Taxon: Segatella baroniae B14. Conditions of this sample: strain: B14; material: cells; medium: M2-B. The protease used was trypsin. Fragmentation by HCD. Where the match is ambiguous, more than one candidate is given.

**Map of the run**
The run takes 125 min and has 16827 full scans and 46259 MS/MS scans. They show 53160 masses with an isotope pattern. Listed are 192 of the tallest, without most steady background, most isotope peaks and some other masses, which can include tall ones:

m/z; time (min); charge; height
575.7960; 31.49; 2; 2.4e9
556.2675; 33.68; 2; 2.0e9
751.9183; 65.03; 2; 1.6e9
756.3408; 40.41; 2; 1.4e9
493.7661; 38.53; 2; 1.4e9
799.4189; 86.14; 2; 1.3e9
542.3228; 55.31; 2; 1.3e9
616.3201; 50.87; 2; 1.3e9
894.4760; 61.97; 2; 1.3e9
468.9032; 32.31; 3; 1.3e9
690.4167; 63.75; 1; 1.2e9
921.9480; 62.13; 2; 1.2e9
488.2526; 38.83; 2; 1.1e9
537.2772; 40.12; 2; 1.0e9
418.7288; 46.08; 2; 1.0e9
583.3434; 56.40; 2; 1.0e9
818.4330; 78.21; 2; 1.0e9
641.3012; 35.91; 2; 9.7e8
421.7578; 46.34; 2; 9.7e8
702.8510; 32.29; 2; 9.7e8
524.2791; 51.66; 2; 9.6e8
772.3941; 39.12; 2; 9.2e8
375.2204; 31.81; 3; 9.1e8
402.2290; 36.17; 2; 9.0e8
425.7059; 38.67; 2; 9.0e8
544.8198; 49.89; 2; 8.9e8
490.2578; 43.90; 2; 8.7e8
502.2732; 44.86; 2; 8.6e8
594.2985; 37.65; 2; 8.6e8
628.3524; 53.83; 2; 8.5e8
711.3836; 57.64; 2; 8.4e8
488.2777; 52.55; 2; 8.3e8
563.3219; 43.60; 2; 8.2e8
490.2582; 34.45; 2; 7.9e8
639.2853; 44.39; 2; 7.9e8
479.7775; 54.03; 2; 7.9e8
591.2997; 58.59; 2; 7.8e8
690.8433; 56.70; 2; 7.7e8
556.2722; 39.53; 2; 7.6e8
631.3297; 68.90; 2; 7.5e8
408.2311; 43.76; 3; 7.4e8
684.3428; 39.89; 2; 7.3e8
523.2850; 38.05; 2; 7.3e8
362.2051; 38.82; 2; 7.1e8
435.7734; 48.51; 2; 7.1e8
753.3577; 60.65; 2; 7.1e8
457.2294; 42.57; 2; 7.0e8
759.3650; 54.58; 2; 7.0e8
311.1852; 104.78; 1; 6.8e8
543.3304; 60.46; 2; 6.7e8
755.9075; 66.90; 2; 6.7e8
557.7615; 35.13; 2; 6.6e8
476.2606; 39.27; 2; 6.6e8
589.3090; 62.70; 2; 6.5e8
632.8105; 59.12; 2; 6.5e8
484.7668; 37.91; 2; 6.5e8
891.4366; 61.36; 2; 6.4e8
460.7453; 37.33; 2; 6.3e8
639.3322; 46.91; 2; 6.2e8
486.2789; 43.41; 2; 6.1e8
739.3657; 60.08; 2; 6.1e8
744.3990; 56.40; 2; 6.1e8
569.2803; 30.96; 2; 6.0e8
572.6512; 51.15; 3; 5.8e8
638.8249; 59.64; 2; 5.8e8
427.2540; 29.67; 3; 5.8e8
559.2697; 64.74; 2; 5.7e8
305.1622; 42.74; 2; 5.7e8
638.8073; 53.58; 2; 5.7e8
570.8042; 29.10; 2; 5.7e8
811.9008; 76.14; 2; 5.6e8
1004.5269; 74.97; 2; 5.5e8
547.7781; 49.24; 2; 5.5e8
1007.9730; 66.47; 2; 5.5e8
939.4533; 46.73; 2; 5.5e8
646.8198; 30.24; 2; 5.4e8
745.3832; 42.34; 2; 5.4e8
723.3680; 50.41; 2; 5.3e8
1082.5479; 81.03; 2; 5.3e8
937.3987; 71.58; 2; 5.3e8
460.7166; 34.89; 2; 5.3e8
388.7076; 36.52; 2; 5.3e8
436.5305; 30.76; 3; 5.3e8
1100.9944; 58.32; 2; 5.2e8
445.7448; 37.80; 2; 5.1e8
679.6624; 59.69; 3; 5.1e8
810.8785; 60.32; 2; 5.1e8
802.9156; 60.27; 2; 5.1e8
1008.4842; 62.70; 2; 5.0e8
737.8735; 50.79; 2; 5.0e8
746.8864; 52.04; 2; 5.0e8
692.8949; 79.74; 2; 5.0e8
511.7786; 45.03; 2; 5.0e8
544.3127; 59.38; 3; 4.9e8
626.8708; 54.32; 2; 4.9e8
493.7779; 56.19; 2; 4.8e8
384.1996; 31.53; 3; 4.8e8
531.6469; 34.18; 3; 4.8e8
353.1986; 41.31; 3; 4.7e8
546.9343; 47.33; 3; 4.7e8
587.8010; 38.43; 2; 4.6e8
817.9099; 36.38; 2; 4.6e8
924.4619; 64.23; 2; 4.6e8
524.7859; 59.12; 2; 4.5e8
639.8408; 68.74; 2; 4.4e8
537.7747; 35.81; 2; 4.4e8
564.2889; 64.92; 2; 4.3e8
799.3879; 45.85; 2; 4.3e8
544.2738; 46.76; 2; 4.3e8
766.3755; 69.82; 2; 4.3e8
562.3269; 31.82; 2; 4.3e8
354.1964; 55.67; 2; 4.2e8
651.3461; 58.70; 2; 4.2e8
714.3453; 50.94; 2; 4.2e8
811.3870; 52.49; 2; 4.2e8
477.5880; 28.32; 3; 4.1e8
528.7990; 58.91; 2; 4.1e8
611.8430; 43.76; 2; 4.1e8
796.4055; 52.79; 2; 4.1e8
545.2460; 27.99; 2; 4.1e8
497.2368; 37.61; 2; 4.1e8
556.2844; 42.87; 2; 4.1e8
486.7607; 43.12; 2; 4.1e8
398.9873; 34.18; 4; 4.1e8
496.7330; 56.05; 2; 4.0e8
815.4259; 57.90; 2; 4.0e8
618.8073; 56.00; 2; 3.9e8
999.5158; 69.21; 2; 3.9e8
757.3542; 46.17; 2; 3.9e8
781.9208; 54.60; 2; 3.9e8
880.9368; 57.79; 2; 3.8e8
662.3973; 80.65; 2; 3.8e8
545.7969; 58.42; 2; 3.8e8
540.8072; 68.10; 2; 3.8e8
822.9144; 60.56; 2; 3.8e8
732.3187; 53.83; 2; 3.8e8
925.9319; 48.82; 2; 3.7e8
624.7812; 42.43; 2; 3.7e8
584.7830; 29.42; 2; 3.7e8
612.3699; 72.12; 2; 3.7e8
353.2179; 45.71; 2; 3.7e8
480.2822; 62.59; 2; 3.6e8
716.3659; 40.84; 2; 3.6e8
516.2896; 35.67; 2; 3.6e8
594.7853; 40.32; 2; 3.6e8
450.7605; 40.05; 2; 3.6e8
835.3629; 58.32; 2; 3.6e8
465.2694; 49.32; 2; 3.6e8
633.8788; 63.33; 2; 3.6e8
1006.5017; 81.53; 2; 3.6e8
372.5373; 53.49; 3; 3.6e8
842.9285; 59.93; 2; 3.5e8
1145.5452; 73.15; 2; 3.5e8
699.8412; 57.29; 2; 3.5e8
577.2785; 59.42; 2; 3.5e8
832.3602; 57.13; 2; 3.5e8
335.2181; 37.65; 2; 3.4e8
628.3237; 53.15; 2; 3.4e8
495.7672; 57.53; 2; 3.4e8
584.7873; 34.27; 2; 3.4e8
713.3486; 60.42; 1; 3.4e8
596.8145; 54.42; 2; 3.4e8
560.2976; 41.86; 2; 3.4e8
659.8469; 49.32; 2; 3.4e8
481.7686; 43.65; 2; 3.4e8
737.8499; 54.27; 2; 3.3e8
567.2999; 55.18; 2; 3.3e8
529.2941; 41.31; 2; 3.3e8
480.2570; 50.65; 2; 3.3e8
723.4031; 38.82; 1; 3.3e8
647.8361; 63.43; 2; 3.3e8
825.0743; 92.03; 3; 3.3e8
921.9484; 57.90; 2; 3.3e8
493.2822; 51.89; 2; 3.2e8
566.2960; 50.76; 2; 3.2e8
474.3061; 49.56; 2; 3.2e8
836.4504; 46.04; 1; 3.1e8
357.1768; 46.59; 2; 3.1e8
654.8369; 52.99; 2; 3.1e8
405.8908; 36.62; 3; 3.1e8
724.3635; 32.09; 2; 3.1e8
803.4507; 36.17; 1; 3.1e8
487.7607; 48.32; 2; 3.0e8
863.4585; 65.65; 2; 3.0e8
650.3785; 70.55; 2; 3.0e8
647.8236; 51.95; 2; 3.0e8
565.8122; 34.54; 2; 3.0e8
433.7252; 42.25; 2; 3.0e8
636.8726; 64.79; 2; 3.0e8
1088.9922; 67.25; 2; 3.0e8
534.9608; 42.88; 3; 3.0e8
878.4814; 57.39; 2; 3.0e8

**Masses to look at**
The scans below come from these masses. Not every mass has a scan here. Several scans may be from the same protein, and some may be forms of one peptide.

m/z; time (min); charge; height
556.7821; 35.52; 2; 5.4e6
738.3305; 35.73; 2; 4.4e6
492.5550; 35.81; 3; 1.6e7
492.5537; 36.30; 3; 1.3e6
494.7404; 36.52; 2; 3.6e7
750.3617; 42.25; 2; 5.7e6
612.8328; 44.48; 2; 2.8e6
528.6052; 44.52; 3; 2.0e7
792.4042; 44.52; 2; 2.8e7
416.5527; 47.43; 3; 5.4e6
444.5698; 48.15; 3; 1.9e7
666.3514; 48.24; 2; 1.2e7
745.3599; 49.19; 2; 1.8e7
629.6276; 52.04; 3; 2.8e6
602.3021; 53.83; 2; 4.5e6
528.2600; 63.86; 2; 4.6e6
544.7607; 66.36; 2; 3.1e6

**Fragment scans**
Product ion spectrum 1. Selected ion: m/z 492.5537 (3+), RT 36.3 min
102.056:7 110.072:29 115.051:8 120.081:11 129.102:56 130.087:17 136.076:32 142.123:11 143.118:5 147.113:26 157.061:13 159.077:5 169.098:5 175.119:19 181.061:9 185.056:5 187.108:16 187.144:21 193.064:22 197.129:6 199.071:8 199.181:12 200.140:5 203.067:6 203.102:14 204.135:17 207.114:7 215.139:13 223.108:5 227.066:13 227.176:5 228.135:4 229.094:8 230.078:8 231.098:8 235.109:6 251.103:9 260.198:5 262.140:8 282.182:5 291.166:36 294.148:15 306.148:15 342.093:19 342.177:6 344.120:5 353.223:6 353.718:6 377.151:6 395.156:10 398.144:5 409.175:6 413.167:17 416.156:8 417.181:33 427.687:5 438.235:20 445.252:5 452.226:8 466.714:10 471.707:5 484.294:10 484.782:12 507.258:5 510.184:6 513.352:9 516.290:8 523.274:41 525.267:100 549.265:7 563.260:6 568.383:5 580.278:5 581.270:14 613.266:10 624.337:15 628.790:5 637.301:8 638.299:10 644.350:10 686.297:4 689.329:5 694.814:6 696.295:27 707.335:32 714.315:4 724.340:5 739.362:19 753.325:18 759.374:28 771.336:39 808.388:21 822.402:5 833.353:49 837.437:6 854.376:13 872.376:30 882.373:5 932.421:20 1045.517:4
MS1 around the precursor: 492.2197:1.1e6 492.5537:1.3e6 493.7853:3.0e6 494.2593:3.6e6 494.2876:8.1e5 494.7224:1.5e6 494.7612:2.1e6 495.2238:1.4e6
Peak labels: 833.353 y6 | 417.181 y6++ | 136.076 Y immonium | 110.072 H immonium | 696.295 y5 | 932.421 y7 | 175.119 y1 | 581.270 y4 | 466.714 y7++ | 452.226 y3 | 637.301 y10++ | 102.056 E immonium | 694.814 y11++ | 203.067 b2 | 342.177 int. NNL | 563.260 y4-H2O | 344.120 int. DNN | 628.790 y10-NH3++ | 185.056 b2-H2O | 580.278 y9++ | 1045.517 y8 | 686.297 y11-NH3++
Peptide call: SDNNLVHDENYR
Match confidence: 0.99
Competing matches: -
Apparently also in the isolation window: EDDVSFSGK, charge 2, m/z 492.22; its peaks: 147.113 y1 | 204.135 y2 | 291.166 y3 | 438.235 y4 | 525.267 y5 | 624.337 y6 | 739.362 y7

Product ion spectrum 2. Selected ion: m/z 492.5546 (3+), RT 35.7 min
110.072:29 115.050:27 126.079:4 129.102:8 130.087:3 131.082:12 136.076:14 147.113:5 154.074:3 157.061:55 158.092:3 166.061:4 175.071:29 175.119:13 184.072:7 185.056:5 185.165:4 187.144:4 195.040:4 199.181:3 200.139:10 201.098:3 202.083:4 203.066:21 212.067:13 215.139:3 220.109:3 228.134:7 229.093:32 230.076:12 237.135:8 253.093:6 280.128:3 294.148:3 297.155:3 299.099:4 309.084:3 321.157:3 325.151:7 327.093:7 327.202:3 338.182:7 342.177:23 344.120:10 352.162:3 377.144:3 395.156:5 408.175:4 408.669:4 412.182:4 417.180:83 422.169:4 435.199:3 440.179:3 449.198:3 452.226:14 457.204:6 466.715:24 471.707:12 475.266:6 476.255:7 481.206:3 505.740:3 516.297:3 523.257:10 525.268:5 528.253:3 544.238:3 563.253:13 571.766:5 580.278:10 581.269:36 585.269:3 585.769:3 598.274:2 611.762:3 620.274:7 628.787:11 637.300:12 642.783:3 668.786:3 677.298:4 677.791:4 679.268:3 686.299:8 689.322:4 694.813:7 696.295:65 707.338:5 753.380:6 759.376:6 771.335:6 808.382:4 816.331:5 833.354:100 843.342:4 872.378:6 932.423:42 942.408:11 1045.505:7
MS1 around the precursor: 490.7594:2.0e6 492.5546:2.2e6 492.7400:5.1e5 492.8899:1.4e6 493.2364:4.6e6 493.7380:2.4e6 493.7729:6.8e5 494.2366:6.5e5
Same precursor as scan 1. Shared peaks include scan 1's y6, y6++, y7, y7++, y8, y9++, y10++ and y11++.
Peak labels: 833.354 y6 | 417.180 y6++ | 696.295 y5 | 932.423 y7 | 581.269 y4 | 229.093 int. NN | 110.072 H immonium | 175.071 a2 | 466.715 y7++ | 342.177 int. NNL | 203.066 b2 | 136.076 Y immonium | 452.226 y3 | 175.119 y1 | 563.253 y4-H2O | 230.076 int. DN | 637.300 y10++ | 628.787 y10-NH3++ | 200.139 int. NL-CO | 523.257 y8++ | 344.120 int. DNN | 580.278 y9++ | 237.135 int. VH | 686.299 y11-NH3++ | 228.134 int. NL | 694.813 y11++ | 1045.505 y8 | 338.182 y2 | 253.093 int. HD | 457.204 int. DNNL | 571.766 y9-NH3++ | 185.056 b2-H2O | 816.331 y6-NH3 | 408.669 y6-NH3++ | 299.099 b3-H2O | 408.175 y6-H2O++ | 202.083 int. DN-CO | 327.202 int. NLV | 679.268 y5-NH3 | 158.092 y1-NH3 | 435.199 y3-NH3 | 481.206 int. VHDE | 201.098 int. NN-CO | 352.162 int. VHD | 321.157 y2-NH3 | 544.238 b5
Peptide call: SDNNLVHDENYR
Match confidence: 0.99
Competing matches: -

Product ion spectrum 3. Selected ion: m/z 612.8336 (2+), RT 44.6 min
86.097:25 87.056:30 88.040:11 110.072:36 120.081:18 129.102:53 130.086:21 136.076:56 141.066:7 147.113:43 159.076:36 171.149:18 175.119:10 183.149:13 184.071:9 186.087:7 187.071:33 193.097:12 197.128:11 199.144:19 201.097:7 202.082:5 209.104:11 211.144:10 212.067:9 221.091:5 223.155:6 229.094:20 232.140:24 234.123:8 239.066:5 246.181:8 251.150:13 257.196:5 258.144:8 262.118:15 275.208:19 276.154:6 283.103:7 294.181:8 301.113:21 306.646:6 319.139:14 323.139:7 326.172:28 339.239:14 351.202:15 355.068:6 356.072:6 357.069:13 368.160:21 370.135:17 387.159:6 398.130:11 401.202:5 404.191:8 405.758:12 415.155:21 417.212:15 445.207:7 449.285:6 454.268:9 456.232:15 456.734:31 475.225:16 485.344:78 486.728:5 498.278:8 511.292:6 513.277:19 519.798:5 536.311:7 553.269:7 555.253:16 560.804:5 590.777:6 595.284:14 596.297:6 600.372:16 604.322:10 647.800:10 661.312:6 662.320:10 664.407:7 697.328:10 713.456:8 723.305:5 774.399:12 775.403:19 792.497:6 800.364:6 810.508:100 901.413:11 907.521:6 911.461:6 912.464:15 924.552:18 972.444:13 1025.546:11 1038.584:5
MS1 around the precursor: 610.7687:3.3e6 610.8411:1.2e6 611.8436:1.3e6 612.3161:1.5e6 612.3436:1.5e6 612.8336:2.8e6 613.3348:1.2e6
Peak labels: 810.508 y7 | 485.344 y4 | 129.102 y1-H2O | 147.113 y1 | 159.076 a2 | 187.071 b2 | 87.056 N immonium | 326.172 int. PLD | 86.097 L/I immonium | 415.155 b4 | 130.086 y1-NH3 | 301.113 b3 | 275.208 y2 | 924.552 y8 | 600.372 y5 | 339.239 int. PIK | 405.758 y7++ | 398.130 b4-NH3 | 88.040 a1 | 604.322 parent-NH3++ | 454.268 y8-NH3++ | 713.456 y6 | 283.103 b3-H2O | 664.407 int. PLDPIK | 536.311 int. PLDPI | 907.521 y8-NH3 | 387.159 a4 | 511.292 y9-NH3++ | 792.497 y7-H2O | 519.798 y9++ | 257.196 y2-H2O | 1038.584 y9
Peptide call: DANNPLDPIKK
Match confidence: 0.99
Competing matches: -
Apparently also in the isolation window: VVLHLENAAEK, charge 2, m/z 611.84; its peaks: 199.144 b2 | 276.154 y2 | 449.285 b4 | 661.312 y6 | 774.399 y7 | 911.461 y8

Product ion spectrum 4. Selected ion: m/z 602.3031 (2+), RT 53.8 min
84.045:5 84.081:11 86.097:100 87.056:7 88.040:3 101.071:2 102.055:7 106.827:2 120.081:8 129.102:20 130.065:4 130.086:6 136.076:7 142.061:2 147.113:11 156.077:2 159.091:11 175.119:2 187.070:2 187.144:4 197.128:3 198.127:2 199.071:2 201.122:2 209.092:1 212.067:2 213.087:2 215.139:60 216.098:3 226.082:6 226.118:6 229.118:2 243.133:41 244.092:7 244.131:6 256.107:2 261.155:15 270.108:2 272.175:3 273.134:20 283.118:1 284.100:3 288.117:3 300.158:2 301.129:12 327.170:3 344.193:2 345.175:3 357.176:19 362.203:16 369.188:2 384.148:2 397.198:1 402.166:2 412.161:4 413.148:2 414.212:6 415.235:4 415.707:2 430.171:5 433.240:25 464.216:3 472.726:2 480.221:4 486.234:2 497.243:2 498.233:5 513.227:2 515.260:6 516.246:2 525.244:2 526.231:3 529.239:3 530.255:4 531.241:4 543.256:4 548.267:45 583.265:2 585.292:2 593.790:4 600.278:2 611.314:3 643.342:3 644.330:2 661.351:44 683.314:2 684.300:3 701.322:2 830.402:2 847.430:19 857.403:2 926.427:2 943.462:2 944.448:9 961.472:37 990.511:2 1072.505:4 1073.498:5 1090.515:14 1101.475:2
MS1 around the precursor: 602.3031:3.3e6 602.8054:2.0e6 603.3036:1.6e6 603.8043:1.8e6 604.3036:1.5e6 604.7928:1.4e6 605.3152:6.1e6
Peak labels: 86.097 L/I immonium | 215.139 a2 | 548.267 y5 | 661.351 y6 | 243.133 b2 | 961.472 y8 | 433.240 y4 | 273.134 int. NW-CO | 129.102 y1-H2O | 847.430 y7 | 357.176 b3 | 362.203 y3 | 261.155 y2 | 1090.515 y9 | 301.129 int. NW | 147.113 y1 | 159.091 W immonium | 84.081 K-NH3 immonium | 944.448 y8-NH3 | 87.056 N immonium | 244.092 int. EN | 102.055 E immonium | 515.260 a4 | 414.212 int. NWI | 244.131 y2-NH3 | 130.086 y1-NH3 | 226.082 int. EN-H2O | 1073.498 y9-NH3 | 84.045 E-H2O immonium | 430.171 int. ENW | 543.256 b4 | 412.161 int. ENW-H2O | 530.255 y5-H2O | 593.790 parent-NH3++ | 1072.505 y9-H2O | 531.241 y5-NH3 | 88.040 D immonium | 216.098 int. TN | 345.175 y3-NH3 | 529.239 int. NWID | 288.117 int. DAT | 643.342 y6-H2O | 526.231 b4-NH3 | 472.726 y8-NH3++ | 644.330 y6-NH3 | 415.707 y7-NH3++ | 229.118 int. ID | 926.427 b8-NH3 | 187.070 int. DA | 830.402 y7-NH3 | 270.108 int. DAT-H2O | 201.122 int. ID-CO | 486.234 int. WIDA | 525.244 b4-H2O | 344.193 y3-H2O
Peptide call: IENWIDATNK
Match confidence: 0.99
Competing matches: -

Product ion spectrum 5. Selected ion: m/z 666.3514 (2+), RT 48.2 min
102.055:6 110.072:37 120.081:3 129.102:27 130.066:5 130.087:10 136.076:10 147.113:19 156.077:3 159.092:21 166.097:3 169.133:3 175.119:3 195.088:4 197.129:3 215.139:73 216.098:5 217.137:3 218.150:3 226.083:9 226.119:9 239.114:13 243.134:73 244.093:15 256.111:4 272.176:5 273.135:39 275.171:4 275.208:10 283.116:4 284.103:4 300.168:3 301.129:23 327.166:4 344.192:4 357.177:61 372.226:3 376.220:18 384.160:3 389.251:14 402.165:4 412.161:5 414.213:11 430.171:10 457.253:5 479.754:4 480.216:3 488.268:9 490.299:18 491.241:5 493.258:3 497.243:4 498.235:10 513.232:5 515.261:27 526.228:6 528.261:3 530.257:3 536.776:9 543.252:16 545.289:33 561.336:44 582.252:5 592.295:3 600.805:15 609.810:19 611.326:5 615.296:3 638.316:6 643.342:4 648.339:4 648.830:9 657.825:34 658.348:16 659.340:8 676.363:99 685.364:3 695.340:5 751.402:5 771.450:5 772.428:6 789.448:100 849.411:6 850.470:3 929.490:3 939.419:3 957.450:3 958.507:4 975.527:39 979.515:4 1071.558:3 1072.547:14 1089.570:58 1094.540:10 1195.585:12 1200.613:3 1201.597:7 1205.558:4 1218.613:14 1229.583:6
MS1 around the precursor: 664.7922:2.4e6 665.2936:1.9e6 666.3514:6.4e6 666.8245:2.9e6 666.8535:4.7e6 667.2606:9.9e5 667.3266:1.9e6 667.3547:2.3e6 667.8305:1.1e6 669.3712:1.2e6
Relative to scan 4, the neutral mass is about 128.10 Da heavier. Recurring here: that scan's b2, b3, b4 and y1. Shifted by that mass: that scan's y2 to 389.251 (y3 here), y3 to 490.299 (y4 here), y4 to 561.336 (y5 here), y5 to 676.363 (y6 here), y6 to 789.448 (y7 here).
Peak labels: 789.448 y7 | 676.363 y6 | 215.139 a2 | 243.134 b2 | 357.177 b3 | 1089.570 y9 | 561.336 y5 | 273.135 int. NW-CO | 975.527 y8 | 545.289 y9++ | 515.261 a4 | 129.102 y1-H2O | 301.129 int. NW | 159.092 W immonium | 609.810 y10++ | 147.113 y1 | 490.299 y4 | 658.348 y6-H2O | 543.252 b4 | 600.805 y10-H2O++ | 244.093 int. EN | 1218.613 y10 | 1072.547 y9-NH3 | 389.251 y3 | 414.213 int. NWI | 275.208 y2 | 430.171 int. ENW | 130.087 y1-NH3 | 536.776 y9-NH3++ | 488.268 y8++ | 226.083 int. EN-H2O | 659.340 y6-NH3 | 1201.597 y10-NH3 | 102.055 E immonium | 772.428 y7-NH3 | 526.228 b4-NH3 | 412.161 int. ENW-H2O | 216.098 int. TN | 958.507 y8-NH3 | 479.754 y8-NH3++ | 402.165 int. DATN | 344.192 int. TNK | 372.226 y3-NH3 | 1071.558 y9-H2O
Peptide call: IENWIDATNKK
Match confidence: 0.99
Competing matches: -
Apparently also in the isolation window: HTDEVLFDTGAK, charge 2, m/z 666.83; its peaks: 218.150 y2 | 239.114 b2 | 275.171 y3 | 376.220 y4 | 582.252 b5 | 638.316 y6 | 695.340 b6 | 751.402 y7 | 850.470 y8 | 979.515 y9 | 1094.540 y10 | 1195.585 y11

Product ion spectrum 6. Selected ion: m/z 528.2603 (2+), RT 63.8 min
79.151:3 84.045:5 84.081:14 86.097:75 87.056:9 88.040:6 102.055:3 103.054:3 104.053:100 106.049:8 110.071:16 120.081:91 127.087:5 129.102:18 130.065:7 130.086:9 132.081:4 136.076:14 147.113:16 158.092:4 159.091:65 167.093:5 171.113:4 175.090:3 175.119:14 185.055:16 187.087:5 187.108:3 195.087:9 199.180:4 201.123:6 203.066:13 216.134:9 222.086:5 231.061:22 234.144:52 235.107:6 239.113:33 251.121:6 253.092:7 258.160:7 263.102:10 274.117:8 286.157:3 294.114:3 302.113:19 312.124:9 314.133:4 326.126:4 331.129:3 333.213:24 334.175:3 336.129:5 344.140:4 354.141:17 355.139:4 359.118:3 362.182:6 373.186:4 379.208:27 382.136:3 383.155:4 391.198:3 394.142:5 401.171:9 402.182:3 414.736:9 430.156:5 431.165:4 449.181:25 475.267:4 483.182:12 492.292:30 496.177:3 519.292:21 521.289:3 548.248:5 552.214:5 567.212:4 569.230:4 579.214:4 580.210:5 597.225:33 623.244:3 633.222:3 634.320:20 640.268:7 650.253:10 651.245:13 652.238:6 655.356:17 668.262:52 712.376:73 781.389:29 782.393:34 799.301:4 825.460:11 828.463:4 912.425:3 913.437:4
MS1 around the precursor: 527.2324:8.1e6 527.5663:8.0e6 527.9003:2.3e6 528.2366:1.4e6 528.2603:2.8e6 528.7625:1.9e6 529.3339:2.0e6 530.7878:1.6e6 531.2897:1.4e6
Peak labels: 120.081 F immonium | 86.097 L/I immonium | 712.376 y6 | 492.292 y4 | 379.208 y3 | 231.061 b2 | 655.356 y5 | 175.119 y1 | 136.076 Y immonium | 203.066 a2 | 825.460 y7 | 88.040 a1 | 362.182 y3-NH3 | 158.092 y1-NH3 | 344.140 b3 | 475.267 y4-NH3 | 383.155 b4-H2O | 334.175 int. LGY | 391.198 int. GYIG
Peptide call: DDLGYIGFR
Match confidence: 0.99
Competing matches: -
Apparently also in the isolation window: THDENAMFDWVSK, charge 3, m/z 527.23; its peaks: 147.113 y1 | 234.144 y2 | 239.113 b2 | 333.213 y3 | 354.141 b3 | 483.182 b4 | 519.292 y4 | 597.225 b5 | 634.320 y5 | 668.262 b6 | 781.389 y6 | 799.301 b7 | 912.425 y7

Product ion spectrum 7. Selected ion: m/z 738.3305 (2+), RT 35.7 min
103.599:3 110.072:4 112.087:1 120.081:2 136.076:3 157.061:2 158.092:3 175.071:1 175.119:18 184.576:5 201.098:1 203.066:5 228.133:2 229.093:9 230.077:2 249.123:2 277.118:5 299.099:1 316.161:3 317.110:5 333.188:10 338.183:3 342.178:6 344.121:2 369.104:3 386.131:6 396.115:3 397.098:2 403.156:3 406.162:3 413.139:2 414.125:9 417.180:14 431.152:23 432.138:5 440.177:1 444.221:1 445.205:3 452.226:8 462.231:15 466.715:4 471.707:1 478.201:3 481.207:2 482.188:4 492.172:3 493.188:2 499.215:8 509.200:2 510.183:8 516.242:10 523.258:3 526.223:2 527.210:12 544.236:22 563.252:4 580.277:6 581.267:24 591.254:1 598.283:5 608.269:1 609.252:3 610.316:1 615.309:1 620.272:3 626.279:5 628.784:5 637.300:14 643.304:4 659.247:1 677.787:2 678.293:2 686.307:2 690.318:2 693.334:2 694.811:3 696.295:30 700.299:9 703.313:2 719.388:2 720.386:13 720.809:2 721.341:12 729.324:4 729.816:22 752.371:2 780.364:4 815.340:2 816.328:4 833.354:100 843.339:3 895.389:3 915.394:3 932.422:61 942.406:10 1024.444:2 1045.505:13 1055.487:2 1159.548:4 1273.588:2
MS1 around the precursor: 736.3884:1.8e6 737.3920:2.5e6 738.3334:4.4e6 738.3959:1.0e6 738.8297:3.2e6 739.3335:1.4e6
The same neutral mass as scan 2, at another charge and at about the same time. The peaks in common include that scan's y6++, y7, y7++, y8, y8++, y9++, y10++ and y11++.
Peak labels: 833.354 y6 | 932.422 y7 | 696.295 y5 | 581.267 y4 | 431.152 b4 | 729.816 parent-NH3++ | 544.236 b5 | 175.119 y1 | 417.180 y6++ | 637.300 y10++ | 1045.505 y8 | 527.210 b5-NH3 | 516.242 a5 | 229.093 int. NN | 414.125 b4-NH3 | 452.226 y3 | 580.277 y9++ | 342.178 int. NNL | 628.784 y10-NH3++ | 626.279 b6-NH3 | 203.066 b2 | 317.110 b3 | 729.324 parent-H2O++ | 466.715 y7++ | 1159.548 y9 | 816.328 y6-NH3 | 643.304 b6 | 780.364 b7 | 563.252 y4-H2O | 110.072 H immonium | 158.092 y1-NH3 | 523.258 y8++ | 403.156 a4 | 136.076 Y immonium | 694.811 y11++ | 338.183 y2 | 915.394 y7-NH3 | 895.389 b8 | 526.223 b5-H2O | 230.077 int. DN | 413.139 b4-H2O | 344.121 int. DNN | 228.133 int. NL | 481.207 int. VHDE | 815.340 y6-H2O | 752.371 a7 | 1273.588 y10 | 615.309 a6 | 201.098 int. NN-CO | 299.099 b3-H2O | 175.071 a2 | 112.087 R-NH3 immonium
Peptide call: SDNNLVHDENYR
Match confidence: 0.99
Competing matches: -

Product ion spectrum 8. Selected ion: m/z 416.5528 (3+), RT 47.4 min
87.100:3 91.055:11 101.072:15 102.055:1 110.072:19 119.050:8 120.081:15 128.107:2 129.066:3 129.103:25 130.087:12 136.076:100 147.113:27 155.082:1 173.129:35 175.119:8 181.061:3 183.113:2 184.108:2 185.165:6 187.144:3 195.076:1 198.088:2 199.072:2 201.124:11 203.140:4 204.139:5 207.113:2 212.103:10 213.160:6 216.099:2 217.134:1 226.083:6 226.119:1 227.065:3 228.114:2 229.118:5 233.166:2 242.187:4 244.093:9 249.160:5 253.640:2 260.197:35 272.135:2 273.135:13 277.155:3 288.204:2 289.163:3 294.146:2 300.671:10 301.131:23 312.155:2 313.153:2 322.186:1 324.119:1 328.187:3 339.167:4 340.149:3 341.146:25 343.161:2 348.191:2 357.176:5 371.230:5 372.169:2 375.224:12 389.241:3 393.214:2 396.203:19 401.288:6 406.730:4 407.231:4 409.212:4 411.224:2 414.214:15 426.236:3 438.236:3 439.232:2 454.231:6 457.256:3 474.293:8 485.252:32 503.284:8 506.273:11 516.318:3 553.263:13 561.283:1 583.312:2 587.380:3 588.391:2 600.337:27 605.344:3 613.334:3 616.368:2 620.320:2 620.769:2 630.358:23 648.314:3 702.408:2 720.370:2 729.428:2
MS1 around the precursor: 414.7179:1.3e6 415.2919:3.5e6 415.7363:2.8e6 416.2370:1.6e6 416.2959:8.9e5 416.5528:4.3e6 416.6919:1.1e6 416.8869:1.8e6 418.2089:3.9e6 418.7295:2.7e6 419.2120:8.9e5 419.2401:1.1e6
Peak labels: 136.076 Y immonium | 260.197 y2 | 485.252 b4 | 147.113 y1 | 600.337 y5 | 129.103 y1-H2O | 341.146 int. PNE | 301.131 b2 | 110.072 H immonium | 396.203 b3-H2O | 414.214 b3 | 273.135 a2 | 130.087 y1-NH3 | 212.103 int. PN | 300.671 y5++ | 244.093 int. NE | 503.284 y4 | 454.231 int. PNEI | 226.083 int. NE-H2O | 249.160 int. YL-CO | 371.230 y3-H2O | 357.176 int. NEI | 242.187 y2-H2O | 339.167 int. NEI-H2O | 409.212 y7-NH3++ | 277.155 int. YL | 457.256 a4 | 389.241 y3 | 648.314 b5 | 216.099 int. NE-CO | 620.320 a5 | 348.191 int. YLA | 583.312 y5-NH3 | 184.108 int. PN-CO | 102.055 E immonium
Peptide call: HYLAYPNEIK
Match confidence: 0.99
Competing matches: -
Apparently also in the isolation window: TVNDLLR, charge 2, m/z 415.74; its peaks: 175.119 y1 | 201.124 b2 | 288.204 y2 | 401.288 y3 | 516.318 y4 | 630.358 y5 | 729.428 y6

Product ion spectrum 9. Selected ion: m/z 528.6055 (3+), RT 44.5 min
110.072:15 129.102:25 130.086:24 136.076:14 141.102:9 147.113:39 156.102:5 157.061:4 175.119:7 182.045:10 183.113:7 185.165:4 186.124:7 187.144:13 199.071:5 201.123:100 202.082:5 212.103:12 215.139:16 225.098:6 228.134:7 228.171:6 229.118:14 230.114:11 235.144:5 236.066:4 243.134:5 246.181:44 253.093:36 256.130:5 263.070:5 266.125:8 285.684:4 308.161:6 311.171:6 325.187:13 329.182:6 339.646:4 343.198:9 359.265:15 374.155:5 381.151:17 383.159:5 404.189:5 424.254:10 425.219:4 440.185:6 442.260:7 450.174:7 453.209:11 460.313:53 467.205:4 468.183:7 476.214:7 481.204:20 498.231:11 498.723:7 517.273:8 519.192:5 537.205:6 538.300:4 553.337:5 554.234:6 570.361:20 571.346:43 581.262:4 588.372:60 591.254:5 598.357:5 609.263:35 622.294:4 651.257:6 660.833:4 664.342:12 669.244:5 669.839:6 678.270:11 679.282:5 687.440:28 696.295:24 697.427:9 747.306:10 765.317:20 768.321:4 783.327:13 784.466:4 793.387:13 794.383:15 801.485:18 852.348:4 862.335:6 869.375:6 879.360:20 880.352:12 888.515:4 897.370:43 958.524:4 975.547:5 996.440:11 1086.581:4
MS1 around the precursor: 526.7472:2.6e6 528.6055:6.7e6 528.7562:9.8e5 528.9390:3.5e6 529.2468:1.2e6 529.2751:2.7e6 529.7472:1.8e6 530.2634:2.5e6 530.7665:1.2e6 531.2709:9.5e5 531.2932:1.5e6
Peak labels: 201.123 a2 | 588.372 y5 | 460.313 y4 | 246.181 y2 | 897.370 b8 | 571.346 y5-NH3 | 147.113 y1 | 253.093 int. DH | 609.263 b5 | 687.440 y6 | 129.102 y1-H2O | 130.086 y1-NH3 | 696.295 b6 | 765.317 b7-H2O | 481.204 b4 | 570.361 y5-H2O | 879.360 b8-H2O | 801.485 y7 | 381.151 int. DHQ | 215.139 int. TI | 359.265 y3 | 110.072 H immonium | 229.118 b2 | 187.144 int. TI-CO | 783.327 b7 | 325.187 int. QTI-H2O | 212.103 int. QT-H2O | 880.352 b8-NH3 | 996.440 b9 | 453.209 a4 | 230.114 int. QT | 343.198 int. QTI | 266.125 int. HQ | 498.723 b9++ | 228.134 int. VQ | 468.183 int. DHQS | 440.185 b8-H2O++ | 225.098 int. DH-CO | 228.171 y2-H2O | 311.171 int. VQT-H2O | 329.182 int. VQT | 869.375 a8 | 554.234 b10-NH3++ | 669.839 y12-NH3++ | 591.254 b5-H2O | 202.082 int. SN | 383.159 b7-H2O++ | 975.547 y9 | 339.646 b6-H2O++ | 888.515 y8 | 1086.581 y10-NH3 | 958.524 y9-NH3 | 285.684 y5-H2O++
Peptide call: DLDHQSSNVQTIVK
Match confidence: 0.99
Competing matches: -

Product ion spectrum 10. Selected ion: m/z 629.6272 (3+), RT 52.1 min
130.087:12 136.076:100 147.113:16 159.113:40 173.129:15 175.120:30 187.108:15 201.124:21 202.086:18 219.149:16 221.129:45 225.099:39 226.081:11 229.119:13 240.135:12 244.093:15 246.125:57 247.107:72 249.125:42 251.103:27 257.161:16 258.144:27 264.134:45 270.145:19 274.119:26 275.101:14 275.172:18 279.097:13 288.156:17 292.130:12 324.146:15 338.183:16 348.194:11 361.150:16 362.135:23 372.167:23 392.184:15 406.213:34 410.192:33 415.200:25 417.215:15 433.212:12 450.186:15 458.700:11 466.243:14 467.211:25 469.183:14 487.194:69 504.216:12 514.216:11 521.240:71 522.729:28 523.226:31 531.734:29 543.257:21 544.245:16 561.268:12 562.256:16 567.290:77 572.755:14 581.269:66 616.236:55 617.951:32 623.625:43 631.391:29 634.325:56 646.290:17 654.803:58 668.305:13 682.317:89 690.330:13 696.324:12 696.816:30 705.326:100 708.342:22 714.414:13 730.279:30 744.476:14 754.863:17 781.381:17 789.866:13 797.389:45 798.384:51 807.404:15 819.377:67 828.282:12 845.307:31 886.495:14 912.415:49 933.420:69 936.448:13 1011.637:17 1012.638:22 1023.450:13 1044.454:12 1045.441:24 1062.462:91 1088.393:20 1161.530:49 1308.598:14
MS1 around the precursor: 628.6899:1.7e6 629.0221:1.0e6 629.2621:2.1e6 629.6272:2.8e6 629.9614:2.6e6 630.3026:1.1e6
Peak labels: 705.326 y11++ | 136.076 Y immonium | 1062.462 y8 | 682.317 y5 | 567.290 y4 | 933.420 y7 | 819.377 y6 | 581.269 y9++ | 654.803 y10++ | 798.384 y13++ | 1161.530 y9 | 264.134 a2 | 221.129 int. TF-CO | 623.625 parent-H2O+++ | 249.125 int. TF | 159.113 int. SV-CO | 410.192 y6++ | 523.226 y8-NH3++ | 175.120 y1 | 696.816 y11-NH3++ | 531.734 y8++ | 522.729 y8-H2O++ | 251.103 int. YS | 274.119 b2-H2O | 467.211 y7++ | 1045.441 y8-NH3 | 362.135 b3-NH3 | 708.342 b6-H2O | 201.124 int. VT | 270.145 int. SVT-H2O | 646.290 y10-NH3++ | 288.156 int. SVT | 754.863 y12++ | 562.256 b5-NH3 | 361.150 b3-H2O | 338.183 y2 | 187.108 int. SV | 244.093 int. EN | 807.404 b7-H2O | 173.129 int. VT-CO | 1308.598 y10 | 275.101 b2-NH3 | 466.243 y3 | 572.755 y9-NH3++ | 936.448 b8-H2O | 229.119 int. VE | 789.866 y13-NH3++ | 1044.454 y8-H2O | 561.268 b5-H2O | 292.130 b2 | 696.324 y11-H2O++ | 226.081 int. EN-H2O | 348.194 int. VTF | 458.700 y7-NH3++
Peptide call: QYSVTFVENHDTQYR
Match confidence: 0.99
Competing matches: -

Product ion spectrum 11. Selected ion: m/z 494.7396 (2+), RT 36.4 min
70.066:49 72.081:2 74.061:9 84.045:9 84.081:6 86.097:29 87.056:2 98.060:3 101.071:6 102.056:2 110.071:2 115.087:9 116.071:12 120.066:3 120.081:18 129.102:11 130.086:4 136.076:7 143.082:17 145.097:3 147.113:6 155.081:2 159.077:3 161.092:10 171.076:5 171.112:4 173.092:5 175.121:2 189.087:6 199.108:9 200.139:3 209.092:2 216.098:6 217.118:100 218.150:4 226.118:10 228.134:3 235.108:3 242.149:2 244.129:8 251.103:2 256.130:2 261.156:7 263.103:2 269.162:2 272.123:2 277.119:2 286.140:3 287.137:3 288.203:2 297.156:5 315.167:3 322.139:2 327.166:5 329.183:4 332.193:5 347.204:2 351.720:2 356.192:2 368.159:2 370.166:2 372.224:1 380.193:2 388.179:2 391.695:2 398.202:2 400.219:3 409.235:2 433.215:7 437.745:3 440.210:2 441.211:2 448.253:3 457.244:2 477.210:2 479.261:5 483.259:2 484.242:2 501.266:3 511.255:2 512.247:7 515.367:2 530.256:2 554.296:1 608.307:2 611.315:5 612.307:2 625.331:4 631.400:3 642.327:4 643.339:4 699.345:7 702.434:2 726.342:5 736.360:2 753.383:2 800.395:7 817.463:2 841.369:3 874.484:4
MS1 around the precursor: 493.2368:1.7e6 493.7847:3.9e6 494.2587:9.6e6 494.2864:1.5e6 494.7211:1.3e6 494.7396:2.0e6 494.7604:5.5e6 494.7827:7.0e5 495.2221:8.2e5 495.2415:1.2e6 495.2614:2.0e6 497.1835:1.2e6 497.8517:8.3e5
Peak labels: 120.081 F immonium | 129.102 y1-H2O | 161.092 a2 | 74.061 T immonium | 244.129 y2-NH3 | 800.395 y7 | 699.345 y6 | 136.076 Y immonium | 261.156 y2 | 84.081 K-NH3 immonium | 189.087 b2 | 147.113 y1 | 479.261 y4 | 171.076 b2-H2O | 332.193 y3 | 642.327 y5 | 130.086 y1-NH3 | 315.167 y3-NH3 | 272.123 b3-H2O | 391.695 y7-H2O++ | 87.056 N immonium
Peptide call: STTGYFANK
Match confidence: 0.99
Competing matches: -
Apparently also in the isolation window: FDDYTATR, charge 2, m/z 494.72; its peaks: 175.121 y1 | 263.103 b2 | 347.204 y3 | 448.253 y4 | 611.315 y5 | 726.342 y6 | 841.369 y7

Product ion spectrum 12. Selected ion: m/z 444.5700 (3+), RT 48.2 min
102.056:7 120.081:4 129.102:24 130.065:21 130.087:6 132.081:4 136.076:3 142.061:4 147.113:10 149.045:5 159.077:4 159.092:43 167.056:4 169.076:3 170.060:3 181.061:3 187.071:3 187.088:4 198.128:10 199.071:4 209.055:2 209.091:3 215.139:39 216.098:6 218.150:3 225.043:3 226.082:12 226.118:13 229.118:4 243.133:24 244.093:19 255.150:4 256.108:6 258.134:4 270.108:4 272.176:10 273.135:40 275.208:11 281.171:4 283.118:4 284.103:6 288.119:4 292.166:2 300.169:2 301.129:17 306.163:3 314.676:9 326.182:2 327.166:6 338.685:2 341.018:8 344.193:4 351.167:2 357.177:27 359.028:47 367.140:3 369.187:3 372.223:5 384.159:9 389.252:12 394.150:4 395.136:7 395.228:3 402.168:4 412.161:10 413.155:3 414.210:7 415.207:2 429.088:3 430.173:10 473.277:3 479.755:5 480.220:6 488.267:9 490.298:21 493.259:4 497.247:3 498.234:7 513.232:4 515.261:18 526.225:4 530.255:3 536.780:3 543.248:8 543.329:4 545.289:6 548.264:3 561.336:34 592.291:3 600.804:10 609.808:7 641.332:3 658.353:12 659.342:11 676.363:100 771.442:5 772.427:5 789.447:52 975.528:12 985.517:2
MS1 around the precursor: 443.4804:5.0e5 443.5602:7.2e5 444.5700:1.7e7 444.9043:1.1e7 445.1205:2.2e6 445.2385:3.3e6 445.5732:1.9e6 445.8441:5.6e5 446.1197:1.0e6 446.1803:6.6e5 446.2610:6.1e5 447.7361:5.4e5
The same neutral mass as scan 5, at another charge and at about the same time. The peaks in common include that scan's y4, y5, y6, y7, y8, y8++, y9++ and y10++.
Peak labels: 676.363 y6 | 789.447 y7 | 159.092 W immonium | 273.135 int. NW-CO | 215.139 a2 | 561.336 y5 | 357.177 b3 | 243.133 b2 | 129.102 y1-H2O | 490.298 y4 | 244.093 int. EN | 301.129 int. NW | 658.353 y6-H2O | 226.082 int. EN-H2O | 975.528 y8 | 389.252 y3 | 659.342 y6-NH3 | 275.208 y2 | 430.173 int. ENW | 272.176 int. WI-CO | 600.804 y10-H2O++ | 412.161 int. ENW-H2O | 147.113 y1 | 488.267 y8++ | 102.056 E immonium | 609.808 y10++ | 130.087 y1-NH3 | 545.289 y9++ | 216.098 int. TN | 479.755 y8-NH3++ | 771.442 y7-H2O | 772.427 y7-NH3 | 372.223 y3-NH3 | 281.171 y5++ | 344.193 int. TNK | 159.077 int. DA-CO | 229.118 int. ID | 270.108 int. DAT-H2O | 543.329 y5-H2O | 526.225 b4-NH3 | 288.119 int. DAT | 473.277 y4-NH3 | 536.780 y9-NH3++ | 187.071 int. DA | 395.228 y7++ | 338.685 y6++ | 300.169 int. WI | 326.182 int. TNK-H2O
Peptide call: IENWIDATNKK
Match confidence: 0.99
Competing matches: -

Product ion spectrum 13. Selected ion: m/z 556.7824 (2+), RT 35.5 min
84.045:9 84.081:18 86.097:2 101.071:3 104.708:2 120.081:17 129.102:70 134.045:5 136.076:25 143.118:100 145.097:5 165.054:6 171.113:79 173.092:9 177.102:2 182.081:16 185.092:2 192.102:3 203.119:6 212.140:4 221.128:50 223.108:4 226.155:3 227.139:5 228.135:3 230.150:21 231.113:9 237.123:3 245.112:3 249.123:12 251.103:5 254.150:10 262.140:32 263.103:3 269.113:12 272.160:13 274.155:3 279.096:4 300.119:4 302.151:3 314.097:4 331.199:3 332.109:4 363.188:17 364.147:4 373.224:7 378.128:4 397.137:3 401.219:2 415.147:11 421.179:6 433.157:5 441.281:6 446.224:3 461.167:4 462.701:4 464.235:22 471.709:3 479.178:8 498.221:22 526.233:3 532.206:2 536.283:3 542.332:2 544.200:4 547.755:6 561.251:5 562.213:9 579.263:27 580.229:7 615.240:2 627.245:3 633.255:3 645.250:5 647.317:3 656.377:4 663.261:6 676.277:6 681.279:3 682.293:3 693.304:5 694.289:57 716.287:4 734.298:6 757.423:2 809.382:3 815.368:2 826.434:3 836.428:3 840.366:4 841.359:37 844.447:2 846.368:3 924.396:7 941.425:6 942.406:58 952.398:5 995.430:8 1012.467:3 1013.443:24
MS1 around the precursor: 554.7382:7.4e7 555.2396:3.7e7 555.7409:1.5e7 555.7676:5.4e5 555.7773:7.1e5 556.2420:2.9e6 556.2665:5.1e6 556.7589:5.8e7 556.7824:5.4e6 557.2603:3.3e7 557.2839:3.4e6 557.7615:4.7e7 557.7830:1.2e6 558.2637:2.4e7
Peak labels: 136.076 Y immonium | 84.081 K-NH3 immonium | 182.081 y1 | 269.113 y2 | 254.150 b3-NH3 | 441.281 b5 | 251.103 y2-H2O | 212.140 b5-H2O++ | 656.377 b7 | 826.434 b9-H2O | 844.447 b9 | 757.423 b8 | 542.332 b6 | 86.097 L/I immonium
Peptide call: KAAGITNTSSY
Match confidence: 0.85
Competing matches: -

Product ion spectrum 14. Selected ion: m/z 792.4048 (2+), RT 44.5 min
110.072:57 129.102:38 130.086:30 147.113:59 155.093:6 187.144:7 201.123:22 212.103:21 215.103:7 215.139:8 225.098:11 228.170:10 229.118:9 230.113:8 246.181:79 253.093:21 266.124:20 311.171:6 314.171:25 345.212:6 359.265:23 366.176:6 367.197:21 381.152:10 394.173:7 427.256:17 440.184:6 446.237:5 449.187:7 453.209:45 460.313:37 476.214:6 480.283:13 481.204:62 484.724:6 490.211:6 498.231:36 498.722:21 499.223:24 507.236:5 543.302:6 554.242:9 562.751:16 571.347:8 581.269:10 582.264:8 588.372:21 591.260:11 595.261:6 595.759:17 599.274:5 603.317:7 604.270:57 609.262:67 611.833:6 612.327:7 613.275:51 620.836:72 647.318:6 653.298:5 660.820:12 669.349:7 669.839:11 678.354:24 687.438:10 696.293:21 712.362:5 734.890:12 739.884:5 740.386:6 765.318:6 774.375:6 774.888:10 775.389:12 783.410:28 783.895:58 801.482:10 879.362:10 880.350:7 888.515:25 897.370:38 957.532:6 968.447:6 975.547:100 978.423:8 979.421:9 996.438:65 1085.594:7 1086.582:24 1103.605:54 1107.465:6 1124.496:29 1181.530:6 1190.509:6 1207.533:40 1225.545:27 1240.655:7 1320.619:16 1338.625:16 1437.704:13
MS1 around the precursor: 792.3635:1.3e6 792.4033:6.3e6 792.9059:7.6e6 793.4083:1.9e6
Same neutral mass as scan 9, at another charge and at about the same time. Recurring here: scan 9's y2, y3, y4, y5, y6, y7, y8 and y9.
Peak labels: 975.547 y9 | 246.181 y2 | 620.836 y11++ | 609.262 b5 | 996.438 b9 | 481.204 b4 | 147.113 y1 | 783.895 parent-NH3++ | 110.072 H immonium | 604.270 b11-H2O++ | 1103.605 y10 | 613.275 b11++ | 453.209 a4 | 1207.533 b11-H2O | 897.370 b8 | 129.102 y1-H2O | 460.313 y4 | 130.086 y1-NH3 | 1124.496 b10 | 1225.545 b11 | 888.515 y8 | 1086.582 y10-NH3 | 678.354 y12++ | 499.223 b9++ 13C | 359.265 y3 | 201.123 a2 | 696.293 b6 | 588.372 y5 | 212.103 int. QT-H2O | 498.722 b9++ | 253.093 int. DH | 266.124 int. HQ | 562.751 b10++ | 1338.625 b12 | 1320.619 b12-H2O | 1437.704 b13 | 734.890 y13++ | 669.839 y12-NH3++ | 225.098 int. DH-CO | 879.362 b8-H2O | 381.152 int. DHQ | 687.438 y6 | 228.170 y2-H2O | 801.482 y7 | 581.269 a5 | 554.242 b10-NH3++ | 229.118 b2 | 230.113 int. QT | 215.139 int. TI | 571.347 y5-NH3 | 978.423 b9-H2O | 880.350 b8-NH3 | 449.187 b8++ | 187.144 int. TI-CO | 669.349 y12-H2O++ | 612.327 y11-NH3++ | 1085.594 y10-H2O | 1240.655 y11 | 611.833 y11-H2O++ | 765.318 b7-H2O | 543.302 y10-H2O++ | 1107.465 b10-NH3 | 968.447 a9 | 440.184 b8-H2O++ | 490.211 b9-NH3++ | 366.176 int. LDH | 957.532 y9-H2O
Peptide call: DLDHQSSNVQTIVK
Match confidence: 0.99
Competing matches: -

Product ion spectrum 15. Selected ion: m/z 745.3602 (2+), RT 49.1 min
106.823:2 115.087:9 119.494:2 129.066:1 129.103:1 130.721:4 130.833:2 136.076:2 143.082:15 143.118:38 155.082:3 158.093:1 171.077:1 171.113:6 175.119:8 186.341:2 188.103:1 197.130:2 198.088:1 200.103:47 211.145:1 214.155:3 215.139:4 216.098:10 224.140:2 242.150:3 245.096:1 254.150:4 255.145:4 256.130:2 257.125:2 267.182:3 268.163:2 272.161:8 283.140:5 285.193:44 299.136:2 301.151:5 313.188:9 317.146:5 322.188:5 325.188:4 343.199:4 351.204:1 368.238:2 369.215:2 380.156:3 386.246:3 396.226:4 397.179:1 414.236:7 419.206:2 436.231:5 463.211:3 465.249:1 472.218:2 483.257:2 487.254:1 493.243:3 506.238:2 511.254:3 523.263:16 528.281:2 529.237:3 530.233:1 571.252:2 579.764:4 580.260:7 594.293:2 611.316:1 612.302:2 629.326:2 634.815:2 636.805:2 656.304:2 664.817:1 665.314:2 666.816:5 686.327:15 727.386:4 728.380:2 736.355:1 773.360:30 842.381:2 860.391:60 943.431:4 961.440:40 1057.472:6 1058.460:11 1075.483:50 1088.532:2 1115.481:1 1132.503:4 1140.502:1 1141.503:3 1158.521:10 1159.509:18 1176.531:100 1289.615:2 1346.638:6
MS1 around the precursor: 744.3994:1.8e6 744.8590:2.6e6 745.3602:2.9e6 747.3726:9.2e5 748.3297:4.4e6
Peak labels: 1176.531 y10 | 860.391 y7 | 1075.483 y9 | 200.103 b3 | 285.193 a4 | 961.440 y8 | 143.118 int. GI-CO | 773.360 y6 | 1159.509 y10-NH3 | 523.263 y4 | 143.082 b2 | 686.327 y5 | 1058.460 y9-NH3 | 216.098 int. TN | 1158.521 y10-H2O | 313.188 b4 | 115.087 a2 | 272.161 int. GIT | 175.119 y1 | 580.260 y10-NH3++ | 414.236 b5 | 171.113 int. GI | 1346.638 y12 | 1057.472 y9-H2O | 436.231 y3 | 322.188 y2 | 317.146 int. TNT | 943.431 y8-H2O | 215.139 int. IT | 254.150 int. GIT-H2O | 396.226 b5-H2O | 343.199 int. AGIT | 579.764 y10-H2O++ | 242.150 int. AGI | 529.237 y9-H2O++ | 511.254 b6-NH3 | 842.381 y7-H2O | 299.136 int. TNT-H2O | 528.281 b6 | 612.302 b7-NH3 | 419.206 y3-NH3 | 197.130 int. IT-H2O | 1289.615 y11 | 472.218 y8-H2O++ | 506.238 y4-NH3 | 665.314 y12-NH3++ | 136.076 Y immonium | 629.326 b7 | 188.103 int. TN-CO | 611.316 b7-H2O | 198.088 int. TN-H2O | 129.066 int. AG | 664.817 y12-H2O++ | 158.093 y1-NH3
Peptide call: AAGITNTSSYSNFR via the M+1 peak
Match confidence: 0.99
Competing matches: -

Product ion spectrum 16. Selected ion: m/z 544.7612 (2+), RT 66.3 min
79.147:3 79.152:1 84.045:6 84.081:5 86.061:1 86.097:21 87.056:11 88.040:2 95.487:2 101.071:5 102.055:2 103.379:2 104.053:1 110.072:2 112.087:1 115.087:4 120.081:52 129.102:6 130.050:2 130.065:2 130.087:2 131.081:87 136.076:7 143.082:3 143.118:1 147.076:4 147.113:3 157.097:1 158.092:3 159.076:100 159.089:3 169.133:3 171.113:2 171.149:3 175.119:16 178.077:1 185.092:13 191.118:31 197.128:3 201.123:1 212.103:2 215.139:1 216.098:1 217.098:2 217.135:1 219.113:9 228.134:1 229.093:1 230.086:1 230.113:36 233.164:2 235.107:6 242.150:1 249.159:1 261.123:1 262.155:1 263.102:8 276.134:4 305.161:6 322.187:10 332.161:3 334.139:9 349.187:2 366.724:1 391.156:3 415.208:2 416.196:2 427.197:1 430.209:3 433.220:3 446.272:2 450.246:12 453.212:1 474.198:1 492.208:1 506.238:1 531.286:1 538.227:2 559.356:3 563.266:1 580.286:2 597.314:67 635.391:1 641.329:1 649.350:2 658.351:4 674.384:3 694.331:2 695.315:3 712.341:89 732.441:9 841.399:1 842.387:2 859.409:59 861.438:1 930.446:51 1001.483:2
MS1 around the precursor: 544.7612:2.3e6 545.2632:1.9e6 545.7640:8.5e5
Peak labels: 159.076 b2 | 712.341 y5 | 131.081 a2 | 597.314 y4 | 859.409 y6 | 120.081 F immonium | 930.446 y7 | 230.113 b3 | 191.118 int. AF-CO | 175.119 y1 | 450.246 y3 | 322.187 y2 | 219.113 int. AF | 334.139 int. AFD | 263.102 int. FD | 84.045 Q-NH3 immonium | 305.161 y2-NH3 | 235.107 int. FD-CO | 101.071 Q immonium | 276.134 int. FQ | 115.087 int. AA-CO | 158.092 y1-NH3 | 695.315 y5-NH3 | 433.220 y3-NH3 | 430.209 y6++ | 143.082 int. AA | 580.286 y4-NH3 | 212.103 b3-H2O | 538.227 int. FDFQ | 1001.483 y8 | 842.387 y6-NH3 | 694.331 y5-H2O | 88.040 D immonium | 474.198 b5-H2O | 112.087 R-NH3 immonium | 841.399 y6-H2O | 492.208 b5
Peptide call: SAAFDFQFR
Match confidence: 0.99
Competing matches: -

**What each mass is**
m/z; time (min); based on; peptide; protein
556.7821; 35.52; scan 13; KAAGITNTSSY; Alpha amylase, catalytic domain protein (D8DXX9)
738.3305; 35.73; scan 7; SDNNLVHDENYR; Alpha amylase, catalytic domain protein (D8DXX9)
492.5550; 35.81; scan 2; SDNNLVHDENYR; Alpha amylase, catalytic domain protein (D8DXX9)
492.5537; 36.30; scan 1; SDNNLVHDENYR; Alpha amylase, catalytic domain protein (D8DXX9)
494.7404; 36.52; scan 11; STTGYFANK; Alpha amylase, catalytic domain protein (D8DXX9)
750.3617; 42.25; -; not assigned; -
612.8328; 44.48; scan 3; DANNPLDPIKK; Alpha amylase, catalytic domain protein (D8DXX9)
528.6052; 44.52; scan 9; DLDHQSSNVQTIVK; Alpha amylase, catalytic domain protein (D8DXX9)
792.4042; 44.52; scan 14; DLDHQSSNVQTIVK; Alpha amylase, catalytic domain protein (D8DXX9)
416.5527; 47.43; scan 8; HYLAYPNEIK; Alpha amylase, catalytic domain protein (D8DXX9)
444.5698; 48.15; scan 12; IENWIDATNKK; Alpha amylase, catalytic domain protein (D8DXX9)
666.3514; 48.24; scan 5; IENWIDATNKK; Alpha amylase, catalytic domain protein (D8DXX9)
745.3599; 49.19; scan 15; AAGITNTSSYSNFR via the M+1 peak; Alpha amylase, catalytic domain protein (D8DXX9)
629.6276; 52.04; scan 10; QYSVTFVENHDTQYR; Alpha amylase, catalytic domain protein (D8DXX9)
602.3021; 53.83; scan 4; IENWIDATNK; Alpha amylase, catalytic domain protein (D8DXX9)
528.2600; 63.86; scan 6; DDLGYIGFR; Alpha amylase, catalytic domain protein (D8DXX9)
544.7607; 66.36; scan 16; SAAFDFQFR; Alpha amylase, catalytic domain protein (D8DXX9)

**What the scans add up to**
- Scans 1, 2, 3, 4, 5, 6, 7, 8, 9, 10, 11, 12, 13, 14, 15 and 16: 12 peptides of Alpha amylase, catalytic domain protein (PBR_0328, D8DXX9, Segatella baroniae). These scans cover residues 180-193, 201-209, 244-263, 280-317, 339-348 and 355-378 of its 668 residues.